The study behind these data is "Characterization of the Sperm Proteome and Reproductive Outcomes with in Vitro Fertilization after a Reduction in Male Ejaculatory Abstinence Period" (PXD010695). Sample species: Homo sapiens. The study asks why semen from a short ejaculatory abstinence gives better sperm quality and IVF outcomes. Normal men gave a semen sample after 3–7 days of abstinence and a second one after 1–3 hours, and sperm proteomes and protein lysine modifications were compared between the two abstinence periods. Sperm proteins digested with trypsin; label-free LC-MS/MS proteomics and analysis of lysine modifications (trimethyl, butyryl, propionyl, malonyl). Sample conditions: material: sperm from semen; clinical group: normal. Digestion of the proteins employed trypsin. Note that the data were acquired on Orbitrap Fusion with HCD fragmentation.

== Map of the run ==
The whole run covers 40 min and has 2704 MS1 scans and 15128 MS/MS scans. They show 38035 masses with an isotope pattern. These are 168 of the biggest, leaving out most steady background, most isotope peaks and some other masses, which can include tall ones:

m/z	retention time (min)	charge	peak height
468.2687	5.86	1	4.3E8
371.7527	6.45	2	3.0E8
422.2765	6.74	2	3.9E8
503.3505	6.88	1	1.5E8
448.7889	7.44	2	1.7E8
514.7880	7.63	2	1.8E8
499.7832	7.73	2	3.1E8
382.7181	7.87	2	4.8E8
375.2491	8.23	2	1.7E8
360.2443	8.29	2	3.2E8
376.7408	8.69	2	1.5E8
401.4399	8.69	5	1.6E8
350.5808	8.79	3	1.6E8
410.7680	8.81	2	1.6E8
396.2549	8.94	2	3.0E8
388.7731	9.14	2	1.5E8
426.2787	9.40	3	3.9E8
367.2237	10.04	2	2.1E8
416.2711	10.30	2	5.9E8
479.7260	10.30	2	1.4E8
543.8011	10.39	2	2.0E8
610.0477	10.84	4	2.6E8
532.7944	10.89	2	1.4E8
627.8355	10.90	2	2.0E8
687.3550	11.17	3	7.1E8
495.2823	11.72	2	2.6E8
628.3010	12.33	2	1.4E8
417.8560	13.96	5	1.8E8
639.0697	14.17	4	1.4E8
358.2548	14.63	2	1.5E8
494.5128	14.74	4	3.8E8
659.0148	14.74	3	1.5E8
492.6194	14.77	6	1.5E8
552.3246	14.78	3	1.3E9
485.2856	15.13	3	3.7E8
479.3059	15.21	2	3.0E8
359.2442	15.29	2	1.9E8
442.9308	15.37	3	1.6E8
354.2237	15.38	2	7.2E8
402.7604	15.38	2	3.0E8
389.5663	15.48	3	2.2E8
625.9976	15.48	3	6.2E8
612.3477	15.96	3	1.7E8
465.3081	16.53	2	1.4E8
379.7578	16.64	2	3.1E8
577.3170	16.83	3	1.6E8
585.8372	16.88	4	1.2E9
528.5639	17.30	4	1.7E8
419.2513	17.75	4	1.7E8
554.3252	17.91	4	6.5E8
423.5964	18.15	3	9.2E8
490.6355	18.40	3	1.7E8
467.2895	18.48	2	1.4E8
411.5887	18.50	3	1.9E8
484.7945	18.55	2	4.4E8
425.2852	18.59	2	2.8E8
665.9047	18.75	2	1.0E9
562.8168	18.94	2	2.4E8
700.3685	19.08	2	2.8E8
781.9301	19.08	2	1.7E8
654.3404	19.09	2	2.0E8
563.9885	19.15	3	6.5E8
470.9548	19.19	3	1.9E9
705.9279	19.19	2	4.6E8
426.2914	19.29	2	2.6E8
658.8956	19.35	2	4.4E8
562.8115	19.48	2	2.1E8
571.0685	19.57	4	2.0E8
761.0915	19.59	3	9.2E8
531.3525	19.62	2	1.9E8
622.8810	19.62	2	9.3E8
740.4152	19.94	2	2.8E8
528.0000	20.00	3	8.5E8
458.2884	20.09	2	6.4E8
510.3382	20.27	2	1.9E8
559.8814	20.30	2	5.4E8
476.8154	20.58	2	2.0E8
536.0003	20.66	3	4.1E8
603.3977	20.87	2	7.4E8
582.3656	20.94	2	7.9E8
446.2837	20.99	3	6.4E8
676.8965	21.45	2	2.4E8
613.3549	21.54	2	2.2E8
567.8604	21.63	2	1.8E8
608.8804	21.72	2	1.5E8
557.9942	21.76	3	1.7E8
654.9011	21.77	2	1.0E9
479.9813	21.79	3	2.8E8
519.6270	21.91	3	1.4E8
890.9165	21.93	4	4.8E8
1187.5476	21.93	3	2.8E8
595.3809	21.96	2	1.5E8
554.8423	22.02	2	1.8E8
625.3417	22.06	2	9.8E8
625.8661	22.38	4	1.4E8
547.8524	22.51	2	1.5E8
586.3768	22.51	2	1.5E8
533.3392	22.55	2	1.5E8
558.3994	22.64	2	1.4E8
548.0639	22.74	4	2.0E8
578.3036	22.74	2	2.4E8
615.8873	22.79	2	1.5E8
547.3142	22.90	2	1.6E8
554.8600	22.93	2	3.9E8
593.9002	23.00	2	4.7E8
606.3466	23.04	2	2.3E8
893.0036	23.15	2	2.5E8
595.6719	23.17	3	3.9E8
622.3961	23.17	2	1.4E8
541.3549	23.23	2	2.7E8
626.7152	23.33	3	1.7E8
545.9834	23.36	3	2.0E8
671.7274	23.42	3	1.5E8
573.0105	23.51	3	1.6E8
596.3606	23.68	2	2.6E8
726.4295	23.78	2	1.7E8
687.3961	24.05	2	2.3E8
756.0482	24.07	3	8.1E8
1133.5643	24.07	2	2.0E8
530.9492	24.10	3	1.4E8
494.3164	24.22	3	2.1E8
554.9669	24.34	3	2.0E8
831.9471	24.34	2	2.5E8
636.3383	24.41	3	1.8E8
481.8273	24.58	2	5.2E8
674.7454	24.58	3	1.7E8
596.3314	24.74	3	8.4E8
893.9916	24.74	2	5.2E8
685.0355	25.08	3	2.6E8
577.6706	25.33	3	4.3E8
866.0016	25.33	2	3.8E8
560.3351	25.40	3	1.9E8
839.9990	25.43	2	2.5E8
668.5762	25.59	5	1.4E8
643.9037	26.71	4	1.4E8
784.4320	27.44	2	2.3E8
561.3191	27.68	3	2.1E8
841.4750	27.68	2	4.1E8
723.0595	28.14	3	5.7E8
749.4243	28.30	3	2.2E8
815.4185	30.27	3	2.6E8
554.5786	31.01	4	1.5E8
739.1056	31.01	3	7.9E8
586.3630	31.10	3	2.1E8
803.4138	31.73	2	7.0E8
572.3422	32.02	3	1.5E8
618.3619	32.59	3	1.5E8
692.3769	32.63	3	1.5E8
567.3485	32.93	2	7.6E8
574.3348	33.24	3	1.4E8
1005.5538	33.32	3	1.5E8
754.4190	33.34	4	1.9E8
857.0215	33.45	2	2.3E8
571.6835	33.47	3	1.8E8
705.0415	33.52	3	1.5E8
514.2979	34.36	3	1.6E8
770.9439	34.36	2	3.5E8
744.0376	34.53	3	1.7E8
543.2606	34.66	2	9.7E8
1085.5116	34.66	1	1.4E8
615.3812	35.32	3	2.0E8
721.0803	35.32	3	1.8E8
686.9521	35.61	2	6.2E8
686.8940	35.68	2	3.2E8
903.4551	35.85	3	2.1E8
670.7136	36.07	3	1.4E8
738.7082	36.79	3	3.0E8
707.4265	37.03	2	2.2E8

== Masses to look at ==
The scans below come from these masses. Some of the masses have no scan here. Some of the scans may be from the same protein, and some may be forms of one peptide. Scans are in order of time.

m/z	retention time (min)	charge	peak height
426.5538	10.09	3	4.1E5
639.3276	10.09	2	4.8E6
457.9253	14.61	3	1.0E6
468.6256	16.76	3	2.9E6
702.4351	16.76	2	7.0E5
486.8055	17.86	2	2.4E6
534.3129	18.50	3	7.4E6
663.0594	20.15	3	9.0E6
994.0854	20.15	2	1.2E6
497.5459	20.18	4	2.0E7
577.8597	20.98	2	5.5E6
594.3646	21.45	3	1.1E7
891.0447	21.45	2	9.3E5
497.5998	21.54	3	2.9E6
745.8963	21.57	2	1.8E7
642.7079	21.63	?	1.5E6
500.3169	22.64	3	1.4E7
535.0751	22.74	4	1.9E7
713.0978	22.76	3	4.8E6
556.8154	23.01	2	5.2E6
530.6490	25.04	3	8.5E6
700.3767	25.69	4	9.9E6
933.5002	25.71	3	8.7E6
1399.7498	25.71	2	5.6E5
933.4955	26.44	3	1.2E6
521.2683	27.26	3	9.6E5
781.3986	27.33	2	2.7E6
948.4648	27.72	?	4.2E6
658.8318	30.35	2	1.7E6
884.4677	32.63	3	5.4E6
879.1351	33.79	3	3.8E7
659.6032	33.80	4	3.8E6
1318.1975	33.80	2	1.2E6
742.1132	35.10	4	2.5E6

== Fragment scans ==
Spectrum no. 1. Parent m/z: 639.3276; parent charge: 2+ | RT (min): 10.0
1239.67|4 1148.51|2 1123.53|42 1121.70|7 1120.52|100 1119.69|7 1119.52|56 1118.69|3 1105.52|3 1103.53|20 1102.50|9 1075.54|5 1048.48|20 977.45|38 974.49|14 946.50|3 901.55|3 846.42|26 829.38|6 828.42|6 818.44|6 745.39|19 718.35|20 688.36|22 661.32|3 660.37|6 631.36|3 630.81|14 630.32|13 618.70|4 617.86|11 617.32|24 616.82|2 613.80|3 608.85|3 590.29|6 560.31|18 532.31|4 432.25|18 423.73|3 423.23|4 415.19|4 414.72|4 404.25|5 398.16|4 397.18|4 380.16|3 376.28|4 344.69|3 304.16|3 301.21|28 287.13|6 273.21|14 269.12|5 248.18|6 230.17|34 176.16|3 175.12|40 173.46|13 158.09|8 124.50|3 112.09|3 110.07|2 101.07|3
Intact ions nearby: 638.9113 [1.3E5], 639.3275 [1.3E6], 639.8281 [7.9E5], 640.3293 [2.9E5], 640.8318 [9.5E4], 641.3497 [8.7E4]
Fragment annotation: 175.12: y1 +R; 304.16: y2 +E; 590.29: y5 +GTQ; 661.32: y6 +A; 718.35: y7 +G; 977.45: y9 +MQ; 301.21: b1 +(+229.16)-A; 432.25: b2 +M; 560.31: b3 +Q; 617.32: b4 +G; 688.36: b5 +A; 745.39: b6 +G; 974.49: b8 +TQ; 1103.53: b9 +E; 158.09: y1-NH3; 287.13: y2-NH3; 415.19: y3-NH3; 829.38: y8-NH3; 828.42: b7-H2O; 273.21: a1; 404.25: a2; 532.31: a3; 660.37: a5; 946.50: a8; 1075.54: a9; 630.32: p-H2O++; 630.81: p-NH3++; 101.07: Imm-Q; 112.09: Imm-R-NH3; 230.17: intact tag
ID: (+229.16)-AMQGAGTQER (0.99)
Source protein: Annexin A7 (ANXA7, P20073)

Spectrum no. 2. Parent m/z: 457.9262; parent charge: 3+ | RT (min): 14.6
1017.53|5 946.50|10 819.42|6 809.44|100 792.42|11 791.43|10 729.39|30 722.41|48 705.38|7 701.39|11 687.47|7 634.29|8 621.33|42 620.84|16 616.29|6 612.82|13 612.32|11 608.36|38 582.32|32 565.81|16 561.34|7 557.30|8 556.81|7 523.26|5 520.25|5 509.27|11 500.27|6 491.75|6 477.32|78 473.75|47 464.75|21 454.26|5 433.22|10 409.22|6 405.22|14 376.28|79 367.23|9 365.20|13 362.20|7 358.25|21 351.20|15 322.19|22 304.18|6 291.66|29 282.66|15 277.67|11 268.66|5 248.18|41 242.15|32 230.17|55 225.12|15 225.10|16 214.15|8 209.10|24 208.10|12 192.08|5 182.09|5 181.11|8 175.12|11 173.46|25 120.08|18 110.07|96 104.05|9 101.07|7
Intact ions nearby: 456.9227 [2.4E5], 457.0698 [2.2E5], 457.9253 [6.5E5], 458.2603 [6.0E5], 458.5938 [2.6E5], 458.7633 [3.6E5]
Fragment annotation: 376.28: y1 +K(+229.16); 477.32: y2 +T; 608.36: y3 +M; 722.41: y4 +N; 809.44: y5 +S; 405.22: y5++; 946.50: y6 +H; 473.75: y6++; 1017.53: y7 +A; 509.27: y7++; 565.81: y8++ +L; 242.15: b2 +LQ; 705.38: y4-NH3; 791.43: y5-H2O; 792.42: y5-NH3; 464.75: y6-H2O++; 500.27: y7-H2O++; 556.81: y8-H2O++; 557.30: y8-NH3++; 620.84: y9-H2O++; 621.33: y9-NH3++; 225.12: b2-NH3; 214.15: a2; 181.11: int(AH-CO); 209.10: int(AH); 225.10: int(HS); 322.19: int(LAH); 409.22: int(LAHS); 101.07: Imm-Q; 104.05: Imm-M; 110.07: Imm-H; 230.17: intact tag
ID: LQLAHSNMTK(+229.16) (0.99)
Source protein: Coiled-coil domain-containing protein 183 (CCDC183, Q5T5S1)

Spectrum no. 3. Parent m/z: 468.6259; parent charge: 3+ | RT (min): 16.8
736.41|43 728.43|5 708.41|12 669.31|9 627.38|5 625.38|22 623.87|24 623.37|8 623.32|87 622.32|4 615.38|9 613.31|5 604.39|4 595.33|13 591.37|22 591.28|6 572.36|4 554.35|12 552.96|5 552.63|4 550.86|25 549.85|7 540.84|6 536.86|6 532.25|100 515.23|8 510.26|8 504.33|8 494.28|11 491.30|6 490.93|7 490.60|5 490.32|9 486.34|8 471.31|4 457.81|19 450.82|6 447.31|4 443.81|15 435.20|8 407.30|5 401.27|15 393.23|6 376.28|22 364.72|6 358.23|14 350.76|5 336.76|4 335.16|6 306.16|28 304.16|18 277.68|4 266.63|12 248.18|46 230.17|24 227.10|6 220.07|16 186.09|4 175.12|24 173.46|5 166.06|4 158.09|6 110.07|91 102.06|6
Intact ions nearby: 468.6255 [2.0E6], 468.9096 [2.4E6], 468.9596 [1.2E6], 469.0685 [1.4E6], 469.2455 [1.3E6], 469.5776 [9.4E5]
Fragment annotation: 175.12: y1 +R; 304.16: y2 +E; 591.28: y5 +SAE; 350.76: b2++ +(+229.16)-K(+229.16)L; 407.30: b3++ +L; 450.82: b4++ +S; 486.34: b5++ +A; 550.86: b6++ +E; 615.38: b7++ +E; 158.09: y1-NH3; 102.06: Imm-E; 230.17: intact tag
ID: (+229.16)-K(+229.16)LLSAEER (0.90)
Source protein: Septin-5 (SEPTIN5, Q99719)
Likely interfering peptide: (+229.16)-YTEIHPEMR (3+), giving 306.16: y2; 435.20: y3; 494.28: b2; 532.25: y4; 623.32: b3; 669.31: y5; 736.41: b4

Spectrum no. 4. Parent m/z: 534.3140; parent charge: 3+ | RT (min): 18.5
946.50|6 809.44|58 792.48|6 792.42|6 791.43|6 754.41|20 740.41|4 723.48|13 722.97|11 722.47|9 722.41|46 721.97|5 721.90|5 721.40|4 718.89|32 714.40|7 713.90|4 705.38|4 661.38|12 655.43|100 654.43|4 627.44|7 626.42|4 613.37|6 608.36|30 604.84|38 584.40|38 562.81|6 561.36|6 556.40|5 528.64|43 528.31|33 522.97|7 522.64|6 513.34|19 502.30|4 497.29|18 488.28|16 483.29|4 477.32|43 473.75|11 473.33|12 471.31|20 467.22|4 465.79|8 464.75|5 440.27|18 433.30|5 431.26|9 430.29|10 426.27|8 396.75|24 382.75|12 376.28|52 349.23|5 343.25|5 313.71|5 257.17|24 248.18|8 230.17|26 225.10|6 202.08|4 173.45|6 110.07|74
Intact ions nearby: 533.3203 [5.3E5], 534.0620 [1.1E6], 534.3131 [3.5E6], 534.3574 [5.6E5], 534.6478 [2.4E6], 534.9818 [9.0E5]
Against scan 2, this peptide measures about 229.16 Da heavier. Recurring here: that scan's y1, y2, y3, y4, y5, y6 and y6++. Moved by the same mass: that scan's b2 to 471.31.
Fragment annotation: 376.28: y1 +K(+229.16); 477.32: y2 +T; 608.36: y3 +M; 722.41: y4 +N; 809.44: y5 +S; 946.50: y6 +H; 473.75: y6++; 343.25: b1 +(+229.16)-L; 471.31: b2 +Q; 584.40: b3 +L; 655.43: b4 +A; 396.75: b5++ +H; 440.27: b6++ +S; 497.29: b7++ +N; 562.81: b8++ +M; 705.38: y4-NH3; 791.43: y5-H2O; 792.42: y5-NH3; 464.75: y6-H2O++; 431.26: b6-H2O++; 488.28: b7-H2O++; 556.40: a3; 627.44: a4; 528.31: p-H2O+++; 528.64: p-NH3+++; 202.08: int(SN); 225.10: int(HS); 110.07: Imm-H; 230.17: intact tag
ID: (+229.16)-LQLAHSNMTK(+229.16) (0.99)
Source protein: Coiled-coil domain-containing protein 183 (CCDC183, Q5T5S1)

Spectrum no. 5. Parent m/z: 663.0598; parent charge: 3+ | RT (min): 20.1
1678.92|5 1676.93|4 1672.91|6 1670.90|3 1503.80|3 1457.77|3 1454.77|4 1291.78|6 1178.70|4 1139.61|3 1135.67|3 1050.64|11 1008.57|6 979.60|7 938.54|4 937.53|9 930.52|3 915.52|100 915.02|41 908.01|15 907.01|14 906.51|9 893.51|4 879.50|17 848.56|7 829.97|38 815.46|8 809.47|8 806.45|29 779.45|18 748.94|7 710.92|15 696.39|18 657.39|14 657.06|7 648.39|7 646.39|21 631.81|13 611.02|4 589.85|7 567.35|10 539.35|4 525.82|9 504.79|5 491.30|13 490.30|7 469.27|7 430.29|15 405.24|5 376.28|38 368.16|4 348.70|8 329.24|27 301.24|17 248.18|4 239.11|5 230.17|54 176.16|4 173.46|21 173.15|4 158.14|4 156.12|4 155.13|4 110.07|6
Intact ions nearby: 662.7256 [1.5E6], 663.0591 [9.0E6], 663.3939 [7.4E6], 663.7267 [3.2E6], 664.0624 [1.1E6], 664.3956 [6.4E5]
Fragment annotation: 376.28: y1 +K(+229.16); 491.30: y2 +D; 848.56: y3 +K(+229.16); 979.60: y4 +M; 490.30: y4++; 1050.64: y5 +A; 525.82: y5++; 1178.70: y6 +Q; 589.85: y6++; 1291.78: y7 +L; 646.39: y7++; 710.92: y8++ +E; 779.45: y9++ +H; 829.97: y10++ +T; 329.24: b1 +(+229.16)-V; 430.29: b2 +T; 567.35: b3 +H; 696.39: b4 +E; 348.70: b4++; 809.47: b5 +L; 405.24: b5++; 937.53: b6 +Q; 469.27: b6++; 1008.57: b7 +A; 504.79: b7++; 1139.61: b8 +M; 748.94: b9++ +K(+229.16); 806.45: b10++ +D; 301.24: a1; 539.35: a3; 657.06: p-H2O+++; 657.39: p-NH3+++; 239.11: int(TH); 368.16: int(THE); 110.07: Imm-H; 230.17: intact tag
ID: (+229.16)-VTHELQAMK(+229.16)DK(+229.16) (0.99)
Source protein: 26S proteasome regulatory subunit 6A (PSMC3, P17980)

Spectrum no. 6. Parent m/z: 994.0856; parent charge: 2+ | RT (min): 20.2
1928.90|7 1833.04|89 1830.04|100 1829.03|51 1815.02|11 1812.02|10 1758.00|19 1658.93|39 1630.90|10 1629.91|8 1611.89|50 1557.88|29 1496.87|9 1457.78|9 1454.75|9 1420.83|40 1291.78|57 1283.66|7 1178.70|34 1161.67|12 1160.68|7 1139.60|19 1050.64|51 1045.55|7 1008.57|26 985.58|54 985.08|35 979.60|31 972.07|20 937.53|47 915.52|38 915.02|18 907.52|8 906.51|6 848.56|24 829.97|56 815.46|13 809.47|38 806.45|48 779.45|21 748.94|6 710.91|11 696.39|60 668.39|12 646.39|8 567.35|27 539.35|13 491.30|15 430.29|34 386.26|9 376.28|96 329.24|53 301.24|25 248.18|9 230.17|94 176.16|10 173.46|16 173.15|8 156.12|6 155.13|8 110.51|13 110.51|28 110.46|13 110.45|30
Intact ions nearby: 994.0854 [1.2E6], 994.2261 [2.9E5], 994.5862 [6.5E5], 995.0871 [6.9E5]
The same neutral mass as scan 5, in a different charge state and at about the same time. Recurring here: scan 5's y4, y5, y6, y7, y7++, y8++, y9++ and y10++.
Fragment annotation: 376.28: y1 +K(+229.16); 491.30: y2 +D; 848.56: y3 +K(+229.16); 979.60: y4 +M; 1050.64: y5 +A; 1178.70: y6 +Q; 1291.78: y7 +L; 646.39: y7++; 1420.83: y8 +E; 710.91: y8++; 1557.88: y9 +H; 779.45: y9++; 1658.93: y10 +T; 829.97: y10++; 329.24: b1 +(+229.16)-V; 430.29: b2 +T; 567.35: b3 +H; 696.39: b4 +E; 809.47: b5 +L; 937.53: b6 +Q; 1008.57: b7 +A; 1139.60: b8 +M; 1496.87: b9 +K(+229.16); 748.94: b9++; 1611.89: b10 +D; 806.45: b10++; 1160.68: y6-H2O; 1161.67: y6-NH3; 301.24: a1; 539.35: a3; 668.39: a4; 985.08: p-H2O++; 985.58: p-NH3++; 230.17: intact tag
ID: (+229.16)-VTHELQAMK(+229.16)DK(+229.16) (0.99)
Source protein: 26S proteasome regulatory subunit 6A (PSMC3, P17980)

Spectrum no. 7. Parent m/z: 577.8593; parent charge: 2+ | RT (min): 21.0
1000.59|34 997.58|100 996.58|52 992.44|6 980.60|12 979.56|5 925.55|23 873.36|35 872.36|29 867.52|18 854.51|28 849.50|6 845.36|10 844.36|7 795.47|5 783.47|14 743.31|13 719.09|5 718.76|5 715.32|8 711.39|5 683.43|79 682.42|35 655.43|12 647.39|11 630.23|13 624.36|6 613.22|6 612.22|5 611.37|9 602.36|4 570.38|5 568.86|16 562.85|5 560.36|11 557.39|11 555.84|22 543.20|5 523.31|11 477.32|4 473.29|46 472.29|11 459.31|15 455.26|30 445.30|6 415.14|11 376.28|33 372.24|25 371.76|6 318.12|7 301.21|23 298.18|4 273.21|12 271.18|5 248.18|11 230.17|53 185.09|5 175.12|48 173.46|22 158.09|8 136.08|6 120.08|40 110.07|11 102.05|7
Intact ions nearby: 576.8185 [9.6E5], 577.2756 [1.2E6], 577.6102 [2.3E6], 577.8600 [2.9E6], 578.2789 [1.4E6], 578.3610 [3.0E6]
Fragment annotation: 175.12: y1 +R; 472.29: y4 +PSL; 682.42: y6 +PL; 783.47: y7 +T; 854.51: y8 +A; 301.21: b1 +(+229.16)-A; 372.24: b2 +A; 473.29: b3 +T; 683.43: b5 +PL; 867.52: b7 +PS; 980.60: b8 +L; 158.09: y1-NH3; 271.18: y2-NH3; 455.26: y4-NH3; 849.50: b7-H2O; 273.21: a1; 445.30: a3; 655.43: a5; 568.86: p-H2O++; 298.18: int(LPS); 230.17: intact tag
ID: (+229.16)-AATPLPSLR (0.99)
Source protein: TSC22 domain family protein 4 (TSC22D4, Q9Y3Q8)

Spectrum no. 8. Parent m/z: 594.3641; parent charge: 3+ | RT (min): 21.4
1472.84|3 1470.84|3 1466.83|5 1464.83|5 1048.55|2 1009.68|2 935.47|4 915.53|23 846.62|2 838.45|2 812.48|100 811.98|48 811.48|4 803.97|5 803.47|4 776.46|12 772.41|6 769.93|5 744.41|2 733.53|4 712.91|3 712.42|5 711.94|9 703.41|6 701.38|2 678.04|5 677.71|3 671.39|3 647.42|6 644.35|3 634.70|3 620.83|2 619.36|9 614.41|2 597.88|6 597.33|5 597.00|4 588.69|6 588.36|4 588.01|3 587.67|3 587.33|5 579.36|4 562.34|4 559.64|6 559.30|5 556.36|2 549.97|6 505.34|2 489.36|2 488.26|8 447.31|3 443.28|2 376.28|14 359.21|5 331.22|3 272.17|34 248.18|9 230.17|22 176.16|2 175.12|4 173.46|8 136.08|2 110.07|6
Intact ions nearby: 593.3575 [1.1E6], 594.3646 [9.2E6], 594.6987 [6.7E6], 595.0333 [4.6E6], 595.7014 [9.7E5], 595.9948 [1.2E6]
Fragment annotation: 376.28: y1 +K(+229.16); 733.53: y2 +K(+229.16); 846.62: y3 +L; 1009.68: y4 +Y; 505.34: y4++; 597.88: y6++ +GQ; 647.42: y7++ +V; 711.94: y8++ +E; 359.21: b1 +(+229.16)-E; 488.26: b2 +E; 587.33: b3 +V; 644.35: b4 +G; 772.41: b5 +Q; 935.47: b6 +Y; 1048.55: b7 +L; 703.41: b8++ +K(+229.16); 331.22: a1; 744.41: a5; 588.36: p-H2O+++; 588.69: p-NH3+++; 136.08: Imm-Y; 230.17: intact tag
ID: (+229.16)-EEVGQYLK(+229.16)K(+229.16) (0.99)
Source protein: Putative peptidyl-tRNA hydrolase PTRHD1 (PTRHD1, Q6GMV3)

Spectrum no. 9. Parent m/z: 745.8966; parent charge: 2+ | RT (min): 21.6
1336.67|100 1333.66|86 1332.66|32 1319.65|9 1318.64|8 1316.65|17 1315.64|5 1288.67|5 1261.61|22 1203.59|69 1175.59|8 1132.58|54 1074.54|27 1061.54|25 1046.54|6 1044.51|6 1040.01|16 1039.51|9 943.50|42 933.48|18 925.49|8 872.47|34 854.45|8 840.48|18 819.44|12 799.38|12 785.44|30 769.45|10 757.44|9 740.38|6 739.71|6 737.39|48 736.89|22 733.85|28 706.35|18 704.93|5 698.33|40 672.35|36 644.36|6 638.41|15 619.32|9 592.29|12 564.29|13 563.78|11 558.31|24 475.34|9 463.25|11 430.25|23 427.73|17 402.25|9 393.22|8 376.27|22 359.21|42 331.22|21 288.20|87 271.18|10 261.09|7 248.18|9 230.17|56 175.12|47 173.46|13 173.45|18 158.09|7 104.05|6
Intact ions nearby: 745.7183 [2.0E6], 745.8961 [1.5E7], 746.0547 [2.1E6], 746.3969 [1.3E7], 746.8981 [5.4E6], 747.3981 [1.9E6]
Fragment annotation: 175.12: y1 +R; 288.20: y2 +I; 619.32: y5 +AME; 706.35: y6 +S; 819.44: y7 +L; 933.48: y8 +N; 1061.54: y9 +Q; 1132.58: y10 +A; 359.21: b1 +(+229.16)-E; 430.25: b2 +A; 558.31: b3 +Q; 672.35: b4 +N; 785.44: b5 +L; 872.47: b6 +S; 943.50: b7 +A; 1074.54: b8 +M; 1203.59: b9 +E; 158.09: y1-NH3; 271.18: y2-NH3; 1044.51: y9-NH3; 854.45: b6-H2O; 925.49: b7-H2O; 331.22: a1; 402.25: a2; 644.36: a4; 757.44: a5; 1046.54: a8; 1175.59: a9; 736.89: p-H2O++; 737.39: p-NH3++; 261.09: int(ME); 104.05: Imm-M; 230.17: intact tag
ID: (+229.16)-EAQNLSAMEIR (0.99)
Source protein: Isoleucine--tRNA ligase, mitochondrial (IARS2, Q9NSE4)

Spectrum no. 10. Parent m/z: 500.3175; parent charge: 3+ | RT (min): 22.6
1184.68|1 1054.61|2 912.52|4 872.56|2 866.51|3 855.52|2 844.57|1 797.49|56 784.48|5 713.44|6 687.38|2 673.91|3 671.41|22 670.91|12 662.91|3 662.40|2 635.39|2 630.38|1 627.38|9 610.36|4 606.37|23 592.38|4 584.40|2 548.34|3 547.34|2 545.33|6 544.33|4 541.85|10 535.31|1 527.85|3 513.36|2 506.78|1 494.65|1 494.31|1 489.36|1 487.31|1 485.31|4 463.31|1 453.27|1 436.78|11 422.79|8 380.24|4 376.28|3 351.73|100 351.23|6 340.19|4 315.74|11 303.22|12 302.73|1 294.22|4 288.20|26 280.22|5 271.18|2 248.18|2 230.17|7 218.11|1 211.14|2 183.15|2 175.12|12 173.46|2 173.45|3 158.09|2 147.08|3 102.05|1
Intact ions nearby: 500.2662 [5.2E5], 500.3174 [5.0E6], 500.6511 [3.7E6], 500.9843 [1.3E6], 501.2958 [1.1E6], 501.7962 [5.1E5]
Fragment annotation: 175.12: y1 +R; 288.20: y2 +L; 627.38: y5 +PLE; 797.49: y7 +GI; 912.52: y8 +N(+0.98); 294.22: b1++ +(+229.16)-K(+229.16); 351.73: b2++ +N(+0.98); 380.24: b3++ +G; 872.56: b4 +I; 436.78: b4++; 485.31: b5++ +P; 541.85: b6++ +L; 606.37: b7++ +E; 662.91: b8++ +L; 158.09: y1-NH3; 271.18: y2-NH3; 610.36: y5-NH3; 844.57: a4; 494.31: p-H2O+++; 183.15: int(IP-CO); 211.14: int(IP); 340.19: int(PLE); 453.27: int(IPLE); 102.05: Imm-E; 230.17: intact tag; 494.65: p-H2O+++ 13C
ID: (+229.16)-K(+229.16)N(+0.98)GIPLELR (0.99)
Source protein: Glutathione S-transferase theta-2B (GSTT2B, P0CG30) (or a close relative)

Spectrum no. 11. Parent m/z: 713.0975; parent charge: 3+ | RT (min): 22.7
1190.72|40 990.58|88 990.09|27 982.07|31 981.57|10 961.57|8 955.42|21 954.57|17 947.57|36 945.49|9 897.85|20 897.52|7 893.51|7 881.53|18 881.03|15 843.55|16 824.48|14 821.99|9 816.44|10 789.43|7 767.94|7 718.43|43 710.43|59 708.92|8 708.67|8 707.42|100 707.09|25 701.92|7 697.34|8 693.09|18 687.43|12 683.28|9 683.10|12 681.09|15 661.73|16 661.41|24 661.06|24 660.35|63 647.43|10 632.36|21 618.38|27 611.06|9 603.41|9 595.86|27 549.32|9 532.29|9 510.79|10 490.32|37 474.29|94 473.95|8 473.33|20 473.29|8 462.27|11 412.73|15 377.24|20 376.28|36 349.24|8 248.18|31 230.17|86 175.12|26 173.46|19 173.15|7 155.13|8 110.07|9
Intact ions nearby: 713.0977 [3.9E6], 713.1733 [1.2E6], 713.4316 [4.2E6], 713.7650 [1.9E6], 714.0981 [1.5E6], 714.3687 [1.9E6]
Fragment annotation: 175.12: y1 +R; 947.57: y6; 474.29: y6++; 710.43: y8++ +K(+229.16)N(+0.98); 767.94: y9++ +D; 824.48: y10++ +I; 881.03: y11++ +L; 377.24: b1 +(+229.16)-F; 490.32: b2 +L; 603.41: b3 +I; 718.43: b4 +D; 1190.72: b6 +K(+229.16)N(+0.98); 595.86: b6++; 701.92: y8-NH3++; 349.24: a1; 707.09: p-H2O+++; 707.42: p-NH3+++; 473.29: int(DK(+229.16)); 230.17: intact tag; 881.53: y11++ 13C
ID: (+229.16)-FLIDK(+229.16)N(+0.98)GC(+57.02)VVK(+229.16)R (0.99)
Source protein: Phospholipid hydroperoxide glutathione peroxidase GPX4 (GPX4, P36969)

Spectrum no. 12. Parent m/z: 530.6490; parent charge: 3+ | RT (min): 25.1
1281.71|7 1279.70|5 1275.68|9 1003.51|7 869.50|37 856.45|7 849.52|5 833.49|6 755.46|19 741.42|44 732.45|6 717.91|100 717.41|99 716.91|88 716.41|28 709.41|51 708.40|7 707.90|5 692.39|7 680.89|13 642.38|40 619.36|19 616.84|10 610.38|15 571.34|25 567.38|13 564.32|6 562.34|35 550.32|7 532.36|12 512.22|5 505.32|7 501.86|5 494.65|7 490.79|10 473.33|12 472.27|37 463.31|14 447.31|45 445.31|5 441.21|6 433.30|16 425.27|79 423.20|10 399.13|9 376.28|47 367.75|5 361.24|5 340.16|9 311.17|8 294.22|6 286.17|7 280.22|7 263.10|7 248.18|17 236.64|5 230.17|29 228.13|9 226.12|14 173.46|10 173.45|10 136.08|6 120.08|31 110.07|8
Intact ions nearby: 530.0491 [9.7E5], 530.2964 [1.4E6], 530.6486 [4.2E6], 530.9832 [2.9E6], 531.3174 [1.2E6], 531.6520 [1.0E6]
Fragment annotation: 376.28: y1 +K(+229.16); 463.31: y2 +S; 610.38: y3 +F; 741.42: y4 +M; 856.45: y5 +D; 1003.51: y6 +F; 294.22: b1++ +(+229.16)-K(+229.16); 367.75: b2++ +F; 849.52: b3 +D; 425.27: b3++; 490.79: b4++ +M; 564.32: b5++ +F; 120.08: Imm-F; 230.17: intact tag
ID: (+229.16)-K(+229.16)FDMFSK(+229.16) (0.99)
Source protein: Phospholipid hydroperoxide glutathione peroxidase GPX4 (GPX4, P36969)

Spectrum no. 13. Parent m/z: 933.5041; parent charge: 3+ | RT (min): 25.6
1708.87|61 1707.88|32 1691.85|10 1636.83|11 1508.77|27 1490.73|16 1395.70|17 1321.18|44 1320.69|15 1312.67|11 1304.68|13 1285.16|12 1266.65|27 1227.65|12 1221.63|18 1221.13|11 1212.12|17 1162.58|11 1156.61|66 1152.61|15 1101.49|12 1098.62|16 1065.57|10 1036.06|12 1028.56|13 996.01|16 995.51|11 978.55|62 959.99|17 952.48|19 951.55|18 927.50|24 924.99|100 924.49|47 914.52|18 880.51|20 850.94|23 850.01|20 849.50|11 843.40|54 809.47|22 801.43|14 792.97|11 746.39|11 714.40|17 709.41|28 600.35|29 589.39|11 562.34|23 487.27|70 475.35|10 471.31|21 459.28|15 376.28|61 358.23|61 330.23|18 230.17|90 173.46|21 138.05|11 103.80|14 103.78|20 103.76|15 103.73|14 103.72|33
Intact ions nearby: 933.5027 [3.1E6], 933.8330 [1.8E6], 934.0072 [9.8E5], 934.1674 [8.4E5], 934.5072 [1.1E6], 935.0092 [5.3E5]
Fragment annotation: 376.28: y1 +K(+229.16); 475.35: y2 +V; 589.39: y3 +N; 809.47: y5 +GY; 880.51: y6 +A; 951.55: y7 +A; 1098.62: y8 +F; 1227.65: y9 +E; 792.97: y10++ +K(+229.16); 849.50: y11++ +I; 978.55: y13++ +EE; 1036.06: y14++ +N(+0.98); 1156.61: y17++ +PGS; 1221.13: y18++ +E; 358.23: b1 +(+229.16)-Q; 487.27: b2 +E; 843.40: b6; 1101.49: b8 +EE; 850.94: b11++ +IK(+229.16)E; 959.99: b13++ +FA; 995.51: b14++ +A; 1162.58: b17++ +GYN; 330.23: a1; 459.28: a2; 927.50: p-H2O+++; 230.17: intact tag; 850.01: y11++ 13C; 996.01: b14++ 13C; 1221.63: y18++ 13C
ID: (+229.16)-QEPGSN(+0.98)EEIK(+229.16)EFAAGYNVK(+229.16) (0.90)
Source protein: Phospholipid hydroperoxide glutathione peroxidase GPX4 (GPX4, P36969)

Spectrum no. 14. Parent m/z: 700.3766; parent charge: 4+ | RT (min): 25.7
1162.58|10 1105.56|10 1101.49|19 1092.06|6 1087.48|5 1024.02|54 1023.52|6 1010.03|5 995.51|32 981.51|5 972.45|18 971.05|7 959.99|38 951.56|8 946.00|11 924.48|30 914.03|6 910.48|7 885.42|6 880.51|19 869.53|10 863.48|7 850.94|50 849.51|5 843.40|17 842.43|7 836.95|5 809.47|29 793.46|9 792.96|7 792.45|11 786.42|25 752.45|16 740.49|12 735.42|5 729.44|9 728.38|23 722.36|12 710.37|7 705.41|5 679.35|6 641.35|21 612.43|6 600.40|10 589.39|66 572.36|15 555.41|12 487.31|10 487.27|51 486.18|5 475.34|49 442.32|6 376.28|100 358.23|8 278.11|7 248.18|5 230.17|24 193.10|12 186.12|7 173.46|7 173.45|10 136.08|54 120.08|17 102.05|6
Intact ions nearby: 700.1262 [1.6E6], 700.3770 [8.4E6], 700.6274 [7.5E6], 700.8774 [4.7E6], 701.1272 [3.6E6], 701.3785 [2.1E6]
Same neutral mass as scan 13, at another charge and at about the same time. Shared peaks include that scan's b17++, y1, y2, y3, y5, y6, y10++ and y11++.
Fragment annotation: 376.28: y1 +K(+229.16); 475.34: y2 +V; 589.39: y3 +N; 752.45: y4 +Y; 809.47: y5 +G; 880.51: y6 +A; 792.96: y10++; 849.51: y11++ +I; 914.03: y12++ +E; 358.23: b1 +(+229.16)-Q; 487.27: b2 +E; 641.35: b4 +PG; 728.38: b5 +S; 843.40: b6 +N(+0.98); 972.45: b7 +E; 1101.49: b8 +E; 786.42: b10++ +IK(+229.16); 850.94: b11++ +E; 924.48: b12++ +F; 959.99: b13++ +A; 995.51: b14++ +A; 1024.02: b15++ +G; 1105.56: b16++ +Y; 1162.58: b17++ +N; 572.36: y3-NH3; 735.42: y4-NH3; 792.45: y5-NH3; 863.48: y6-NH3; 710.37: b5-H2O; 842.43: b11-NH3++; 278.11: int(YN); 486.18: int(PGSN(+0.98)E); 487.31: int(K(+229.16)E); 705.41: int(K(+229.16)EFA); 102.05: Imm-E; 120.08: Imm-F; 136.08: Imm-Y; 230.17: intact tag; 793.46: y10++ 13C
ID: (+229.16)-QEPGSN(+0.98)EEIK(+229.16)EFAAGYNVK(+229.16) (0.98)
Source protein: Phospholipid hydroperoxide glutathione peroxidase GPX4 (GPX4, P36969)

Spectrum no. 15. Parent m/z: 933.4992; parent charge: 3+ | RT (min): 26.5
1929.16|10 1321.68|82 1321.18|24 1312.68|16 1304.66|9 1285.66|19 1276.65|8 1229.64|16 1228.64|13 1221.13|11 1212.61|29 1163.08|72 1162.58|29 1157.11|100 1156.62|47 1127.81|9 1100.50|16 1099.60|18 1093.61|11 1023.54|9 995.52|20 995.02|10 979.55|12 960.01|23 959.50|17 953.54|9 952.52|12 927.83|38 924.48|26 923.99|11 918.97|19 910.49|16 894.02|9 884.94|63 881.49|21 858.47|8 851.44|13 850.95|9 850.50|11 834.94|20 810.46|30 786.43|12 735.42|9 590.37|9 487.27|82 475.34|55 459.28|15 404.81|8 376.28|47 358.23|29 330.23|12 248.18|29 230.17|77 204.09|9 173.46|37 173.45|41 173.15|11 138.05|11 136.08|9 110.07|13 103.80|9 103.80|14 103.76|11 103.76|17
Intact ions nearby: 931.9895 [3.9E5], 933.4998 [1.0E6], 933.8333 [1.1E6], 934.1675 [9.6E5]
The same neutral mass as scan 14, in a different charge state. A modification may sit on another residue here, which would move the fragments between the two sites. The peaks in common include scan 14's b1, b2, b17++, y1 and y2.
Fragment annotation: 376.28: y1 +K(+229.16); 475.34: y2 +V; 590.37: y3 +N(+0.98); 810.46: y5 +GY; 881.49: y6 +A; 952.52: y7 +A; 1099.60: y8 +F; 1228.64: y9 +E; 1156.62: y17++; 1221.13: y18++ +E; 358.23: b1 +(+229.16)-Q; 487.27: b2 +E; 1100.50: b8; 923.99: b12++; 959.50: b13++ +A; 995.02: b14++ +A; 1023.54: b15++ +G; 1162.58: b17++ +YN(+0.98); 1212.61: y18-NH3++; 330.23: a1; 459.28: a2; 136.08: Imm-Y; 230.17: intact tag; 960.01: b13++ 13C; 995.52: b14++ 13C; 1157.11: y17++ 13C; 1163.08: b17++ 13C; 1229.64: y9 13C
ID: (+229.16)-QEPGSNEEIK(+229.16)EFAAGYN(+0.98)VK(+229.16) (0.99)
Source protein: Phospholipid hydroperoxide glutathione peroxidase GPX4 (GPX4, P36969)

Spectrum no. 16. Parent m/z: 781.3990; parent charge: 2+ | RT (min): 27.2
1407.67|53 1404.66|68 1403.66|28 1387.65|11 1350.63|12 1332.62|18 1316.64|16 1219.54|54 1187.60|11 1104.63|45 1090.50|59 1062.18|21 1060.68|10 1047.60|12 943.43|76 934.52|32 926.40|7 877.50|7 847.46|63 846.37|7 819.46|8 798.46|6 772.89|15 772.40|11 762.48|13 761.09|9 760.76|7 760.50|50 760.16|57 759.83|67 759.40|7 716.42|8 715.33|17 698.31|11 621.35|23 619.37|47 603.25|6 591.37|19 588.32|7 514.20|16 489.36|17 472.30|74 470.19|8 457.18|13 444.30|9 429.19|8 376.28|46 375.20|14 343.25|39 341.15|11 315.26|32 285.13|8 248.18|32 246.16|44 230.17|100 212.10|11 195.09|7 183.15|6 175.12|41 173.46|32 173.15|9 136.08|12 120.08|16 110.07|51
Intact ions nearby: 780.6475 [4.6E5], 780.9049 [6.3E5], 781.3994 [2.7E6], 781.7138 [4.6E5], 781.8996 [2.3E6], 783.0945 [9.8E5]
Fragment annotation: 175.12: y1 +R; 246.16: y2 +A; 375.20: y3 +E; 715.33: y6 +PNE; 846.37: y7 +M; 943.43: y8 +P; 1090.50: y9 +F; 1219.54: y10 +E; 343.25: b1 +(+229.16)-I; 472.30: b2 +E; 619.37: b3 +F; 716.42: b4 +P; 847.46: b5 +M; 1187.60: b8 +PNE; 1316.64: b9 +E; 698.31: y6-NH3; 926.40: y8-NH3; 315.26: a1; 444.30: a2; 591.37: a3; 819.46: a5; 772.40: p-H2O++; 772.89: p-NH3++; 212.10: int(PN); 341.15: int(PNE); 470.19: int(PNEE); 120.08: Imm-F; 230.17: intact tag
ID: (+229.16)-IEFPMPNEEAR (0.99)
Source protein: 26S proteasome regulatory subunit 6A (PSMC3, P17980)

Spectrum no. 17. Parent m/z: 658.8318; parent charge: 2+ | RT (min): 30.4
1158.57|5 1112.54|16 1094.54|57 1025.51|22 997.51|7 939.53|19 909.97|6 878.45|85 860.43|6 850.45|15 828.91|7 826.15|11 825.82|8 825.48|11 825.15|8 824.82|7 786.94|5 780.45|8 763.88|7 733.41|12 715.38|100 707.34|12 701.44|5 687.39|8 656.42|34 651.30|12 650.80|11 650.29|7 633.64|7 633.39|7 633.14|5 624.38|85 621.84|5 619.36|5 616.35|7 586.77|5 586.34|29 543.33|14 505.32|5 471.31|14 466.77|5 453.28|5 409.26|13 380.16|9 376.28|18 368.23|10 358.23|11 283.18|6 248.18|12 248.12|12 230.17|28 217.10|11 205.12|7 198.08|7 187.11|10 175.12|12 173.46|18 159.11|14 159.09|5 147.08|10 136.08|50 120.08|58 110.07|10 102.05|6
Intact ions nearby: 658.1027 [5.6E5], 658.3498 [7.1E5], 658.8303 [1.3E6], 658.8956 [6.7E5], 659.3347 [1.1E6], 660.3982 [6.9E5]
Fragment annotation: 205.12: y2 +VS; 358.23: b1 +(+229.16)-Q; 471.31: b2 +I; 586.34: b3 +D; 715.38: b4 +E; 878.45: b5 +Y; 1025.51: b6 +F; 1112.54: b7 +S; 187.11: y2-H2O; 860.43: b5-H2O; 1094.54: b7-H2O; 850.45: a5; 997.51: a6; 102.05: Imm-E; 120.08: Imm-F; 136.08: Imm-Y; 230.17: intact tag
ID: (+229.16)-QIDEYFSVS (0.90)
Source protein: Isoform 3 of A-kinase anchor protein 14 (AKAP14, Q86UN6-3)

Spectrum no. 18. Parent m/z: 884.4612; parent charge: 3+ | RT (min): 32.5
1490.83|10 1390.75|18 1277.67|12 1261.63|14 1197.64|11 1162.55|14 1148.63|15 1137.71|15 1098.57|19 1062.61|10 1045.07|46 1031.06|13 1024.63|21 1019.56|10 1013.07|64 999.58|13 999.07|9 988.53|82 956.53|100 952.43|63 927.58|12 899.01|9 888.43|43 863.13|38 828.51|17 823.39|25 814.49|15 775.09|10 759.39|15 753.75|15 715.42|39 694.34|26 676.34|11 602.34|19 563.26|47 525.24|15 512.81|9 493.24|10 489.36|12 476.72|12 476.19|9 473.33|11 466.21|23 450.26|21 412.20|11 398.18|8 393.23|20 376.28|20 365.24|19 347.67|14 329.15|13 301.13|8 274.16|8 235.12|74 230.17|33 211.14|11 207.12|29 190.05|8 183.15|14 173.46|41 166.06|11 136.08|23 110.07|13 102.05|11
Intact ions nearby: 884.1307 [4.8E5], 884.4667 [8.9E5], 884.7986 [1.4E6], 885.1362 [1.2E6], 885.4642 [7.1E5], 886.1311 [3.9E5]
Fragment annotation: 329.15: y2 +YF; 466.21: y3 +H; 563.26: y4 +P; 676.34: y5 +L; 1148.63: y7 +K(+229.16)D; 1277.67: y8 +E; 1390.75: y9 +I; 393.23: b1 +(+229.16)-Y; 450.26: b2 +G; 694.34: b4 +PM(+15.99); 823.39: b5 +E; 952.43: b6 +E; 1261.63: b9 +PLV; 988.53: b13++; 1045.07: b14++ +L; 759.39: b5-CH4SO; 888.43: b6-CH4SO; 1098.57: b8-CH4SO; 1197.64: b9-CH4SO; 365.24: a1; 863.13: p-CH4SO+++; 398.18: int(PHY); 602.34: int(EK(+229.16)D); 715.42: int(IEK(+229.16)D); 102.05: Imm-E; 110.07: Imm-H; 136.08: Imm-Y; 230.17: intact tag
ID: (+229.16)-YGPM(+15.99)EEPLVIEK(+229.16)DLPHYF (0.90)
Source protein: Phospholipid hydroperoxide glutathione peroxidase GPX4 (GPX4, P36969)

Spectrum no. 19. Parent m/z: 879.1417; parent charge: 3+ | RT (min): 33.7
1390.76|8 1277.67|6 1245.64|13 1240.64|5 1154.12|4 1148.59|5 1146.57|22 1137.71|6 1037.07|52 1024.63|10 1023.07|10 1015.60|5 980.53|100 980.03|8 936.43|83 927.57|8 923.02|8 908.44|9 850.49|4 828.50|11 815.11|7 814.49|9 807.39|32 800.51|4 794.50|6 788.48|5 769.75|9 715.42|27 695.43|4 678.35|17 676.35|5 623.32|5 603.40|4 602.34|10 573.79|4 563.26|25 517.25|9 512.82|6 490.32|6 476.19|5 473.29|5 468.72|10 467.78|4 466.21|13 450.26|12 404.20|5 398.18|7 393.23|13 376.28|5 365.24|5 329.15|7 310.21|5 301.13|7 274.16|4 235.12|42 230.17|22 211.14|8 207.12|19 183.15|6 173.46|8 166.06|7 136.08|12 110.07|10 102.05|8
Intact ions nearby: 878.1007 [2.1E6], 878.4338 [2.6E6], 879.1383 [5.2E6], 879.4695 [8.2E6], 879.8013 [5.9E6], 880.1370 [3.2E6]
Relative to scan 18, the neutral mass is about 15.96 Da lighter. The peaks in common include scan 18's b1, b2, y2, y3, y4, y5, y8 and y9. Shifted by that mass, divided by the ion's charge: that scan's b13++ to 980.53, b14++ to 1037.07.
Fragment annotation: 329.15: y2 +YF; 466.21: y3 +H; 563.26: y4 +P; 676.35: y5 +L; 1277.67: y8 +EK(+229.16)D; 1390.76: y9 +I; 850.49: y12++ +PLV; 393.23: b1 +(+229.16)-Y; 450.26: b2 +G; 678.35: b4 +PM; 807.39: b5 +E; 936.43: b6 +E; 1146.57: b8 +PL; 1245.64: b9 +V; 923.02: b12++ +IEK(+229.16); 980.53: b13++ +D; 1037.07: b14++ +L; 1154.12: b16++ +PH; 365.24: a1; 908.44: a6; 183.15: int(PL-CO); 207.12: int(PH-CO); 211.14: int(PL); 235.12: int(PH); 301.13: int(HY); 310.21: int(PLV); 398.18: int(PHY); 473.29: int(K(+229.16)D); 602.34: int(EK(+229.16)D); 715.42: int(IEK(+229.16)D); 102.05: Imm-E; 110.07: Imm-H; 136.08: Imm-Y; 230.17: intact tag
ID: (+229.16)-YGPMEEPLVIEK(+229.16)DLPHYF (0.90)
Source protein: Phospholipid hydroperoxide glutathione peroxidase GPX4 (GPX4, P36969)

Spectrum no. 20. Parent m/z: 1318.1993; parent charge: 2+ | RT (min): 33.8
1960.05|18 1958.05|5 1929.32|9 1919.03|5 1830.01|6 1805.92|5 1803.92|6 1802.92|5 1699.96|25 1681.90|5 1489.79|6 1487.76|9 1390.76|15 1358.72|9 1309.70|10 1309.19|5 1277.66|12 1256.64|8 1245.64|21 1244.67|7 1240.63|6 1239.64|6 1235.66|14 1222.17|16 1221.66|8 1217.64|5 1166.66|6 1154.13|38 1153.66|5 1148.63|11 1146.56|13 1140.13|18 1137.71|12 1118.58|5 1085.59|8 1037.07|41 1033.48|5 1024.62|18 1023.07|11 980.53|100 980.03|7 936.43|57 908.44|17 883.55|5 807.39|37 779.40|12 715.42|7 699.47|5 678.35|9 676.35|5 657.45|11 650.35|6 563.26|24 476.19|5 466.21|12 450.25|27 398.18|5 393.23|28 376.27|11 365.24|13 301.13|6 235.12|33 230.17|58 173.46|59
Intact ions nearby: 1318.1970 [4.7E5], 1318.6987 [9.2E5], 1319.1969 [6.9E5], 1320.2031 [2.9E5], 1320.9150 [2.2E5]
Same neutral mass as scan 19, in a different charge state and at about the same time. The peaks in common include that scan's b9, b13++, b14++, b16++, y3, y4, y5 and y9.
Fragment annotation: 466.21: y3 +HYF; 563.26: y4 +P; 676.35: y5 +L; 1148.63: y7 +K(+229.16)D; 1390.76: y9 +IE; 1699.96: y12 +PLV; 1958.05: y14 +EE; 393.23: b1 +(+229.16)-Y; 450.25: b2 +G; 678.35: b4 +PM; 807.39: b5 +E; 936.43: b6 +E; 1033.48: b7 +P; 1146.56: b8 +L; 1245.64: b9 +V; 1358.72: b10 +I; 1487.76: b11 +E; 1960.05: b13 +K(+229.16)D; 980.53: b13++; 1037.07: b14++ +L; 1085.59: b15++ +P; 1154.13: b16++ +H; 1235.66: b17++ +Y; 365.24: a1; 650.35: a4; 779.40: a5; 908.44: a6; 1118.58: a8; 1217.64: a9; 1309.19: p-H2O++; 1309.70: p-NH3++; 235.12: int(PH); 301.13: int(HY); 398.18: int(PHY); 715.42: int(IEK(+229.16)D); 230.17: intact tag
ID: (+229.16)-YGPMEEPLVIEK(+229.16)DLPHYF (0.99)
Source protein: Phospholipid hydroperoxide glutathione peroxidase GPX4 (GPX4, P36969)

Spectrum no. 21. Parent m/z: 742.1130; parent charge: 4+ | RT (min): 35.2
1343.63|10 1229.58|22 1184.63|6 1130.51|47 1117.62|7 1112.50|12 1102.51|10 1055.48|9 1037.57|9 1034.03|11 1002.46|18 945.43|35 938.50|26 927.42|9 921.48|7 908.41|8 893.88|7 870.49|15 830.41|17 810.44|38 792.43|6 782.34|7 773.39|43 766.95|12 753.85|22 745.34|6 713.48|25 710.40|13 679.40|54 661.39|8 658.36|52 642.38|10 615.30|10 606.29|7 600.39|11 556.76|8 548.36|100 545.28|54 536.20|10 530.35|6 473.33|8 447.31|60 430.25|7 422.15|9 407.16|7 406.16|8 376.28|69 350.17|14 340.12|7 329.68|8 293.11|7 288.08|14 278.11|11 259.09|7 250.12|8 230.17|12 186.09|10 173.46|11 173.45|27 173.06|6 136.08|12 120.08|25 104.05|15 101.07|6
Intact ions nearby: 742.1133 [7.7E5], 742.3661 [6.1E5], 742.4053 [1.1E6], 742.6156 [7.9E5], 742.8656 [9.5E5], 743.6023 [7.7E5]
Fragment annotation: none
ID: no peptide assigned

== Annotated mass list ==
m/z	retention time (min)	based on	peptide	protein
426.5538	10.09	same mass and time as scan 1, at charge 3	(+229.16)-AMQGAGTQER	ANXA7
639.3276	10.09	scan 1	(+229.16)-AMQGAGTQER	ANXA7
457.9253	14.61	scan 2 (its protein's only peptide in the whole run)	LQLAHSNMTK(+229.16)	CCDC183 (rests on one peptide)
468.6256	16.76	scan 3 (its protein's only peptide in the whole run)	(+229.16)-K(+229.16)LLSAEER	SEPTIN5 (rests on one peptide)
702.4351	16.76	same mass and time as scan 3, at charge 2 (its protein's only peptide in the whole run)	(+229.16)-K(+229.16)LLSAEER	SEPTIN5 (rests on one peptide)
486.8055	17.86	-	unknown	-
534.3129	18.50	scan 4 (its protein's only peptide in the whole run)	(+229.16)-LQLAHSNMTK(+229.16)	CCDC183 (rests on one peptide)
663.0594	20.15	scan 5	(+229.16)-VTHELQAMK(+229.16)DK(+229.16)	PSMC3
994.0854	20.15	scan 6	(+229.16)-VTHELQAMK(+229.16)DK(+229.16)	PSMC3
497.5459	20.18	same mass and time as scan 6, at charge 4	(+229.16)-VTHELQAMK(+229.16)DK(+229.16)	PSMC3
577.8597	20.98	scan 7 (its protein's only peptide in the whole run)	(+229.16)-AATPLPSLR	TSC22D4 (rests on one peptide)
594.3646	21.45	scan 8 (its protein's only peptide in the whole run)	(+229.16)-EEVGQYLK(+229.16)K(+229.16)	PTRHD1 (rests on one peptide)
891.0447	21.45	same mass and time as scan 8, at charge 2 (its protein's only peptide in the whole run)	(+229.16)-EEVGQYLK(+229.16)K(+229.16)	PTRHD1 (rests on one peptide)
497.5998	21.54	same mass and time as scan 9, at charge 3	(+229.16)-EAQNLSAMEIR	IARS2
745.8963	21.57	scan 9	(+229.16)-EAQNLSAMEIR	IARS2
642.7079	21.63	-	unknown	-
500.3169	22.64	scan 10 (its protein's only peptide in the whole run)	(+229.16)-K(+229.16)N(+0.98)GIPLELR	GSTT2B (or a close relative) (rests on one peptide)
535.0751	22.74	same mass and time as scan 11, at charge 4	(+229.16)-FLIDK(+229.16)N(+0.98)GC(+57.02)VVK(+229.16)R	GPX4
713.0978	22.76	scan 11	(+229.16)-FLIDK(+229.16)N(+0.98)GC(+57.02)VVK(+229.16)R	GPX4
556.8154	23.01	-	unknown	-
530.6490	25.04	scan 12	(+229.16)-K(+229.16)FDMFSK(+229.16)	GPX4
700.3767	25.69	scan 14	(+229.16)-QEPGSN(+0.98)EEIK(+229.16)EFAAGYNVK(+229.16)	GPX4
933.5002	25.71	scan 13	(+229.16)-QEPGSN(+0.98)EEIK(+229.16)EFAAGYNVK(+229.16)	GPX4
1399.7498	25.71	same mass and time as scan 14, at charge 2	(+229.16)-QEPGSN(+0.98)EEIK(+229.16)EFAAGYNVK(+229.16)	GPX4
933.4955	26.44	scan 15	(+229.16)-QEPGSNEEIK(+229.16)EFAAGYN(+0.98)VK(+229.16)	GPX4
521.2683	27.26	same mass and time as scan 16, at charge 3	(+229.16)-IEFPMPNEEAR	PSMC3
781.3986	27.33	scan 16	(+229.16)-IEFPMPNEEAR	PSMC3
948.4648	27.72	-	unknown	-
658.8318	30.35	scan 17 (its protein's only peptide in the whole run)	(+229.16)-QIDEYFSVS	AKAP14 (rests on one peptide)
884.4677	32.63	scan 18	(+229.16)-YGPM(+15.99)EEPLVIEK(+229.16)DLPHYF	GPX4
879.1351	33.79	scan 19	(+229.16)-YGPMEEPLVIEK(+229.16)DLPHYF	GPX4
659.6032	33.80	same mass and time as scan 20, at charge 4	(+229.16)-YGPMEEPLVIEK(+229.16)DLPHYF	GPX4
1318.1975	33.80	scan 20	(+229.16)-YGPMEEPLVIEK(+229.16)DLPHYF	GPX4
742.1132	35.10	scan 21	unknown	-

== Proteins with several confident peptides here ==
- Scans 5, 6 and 16: 2 peptides of 26S proteasome regulatory subunit 6A (PSMC3, P17980). These scans cover residues 62-72 and 352-362 of its 439 residues.
- Scans 11, 12, 13, 14, 15, 18, 19 and 20: 4 peptides of Phospholipid hydroperoxide glutathione peroxidase GPX4 (GPX4, P36969). These scans cover residues 108-132 and 168-197 of its 197 residues.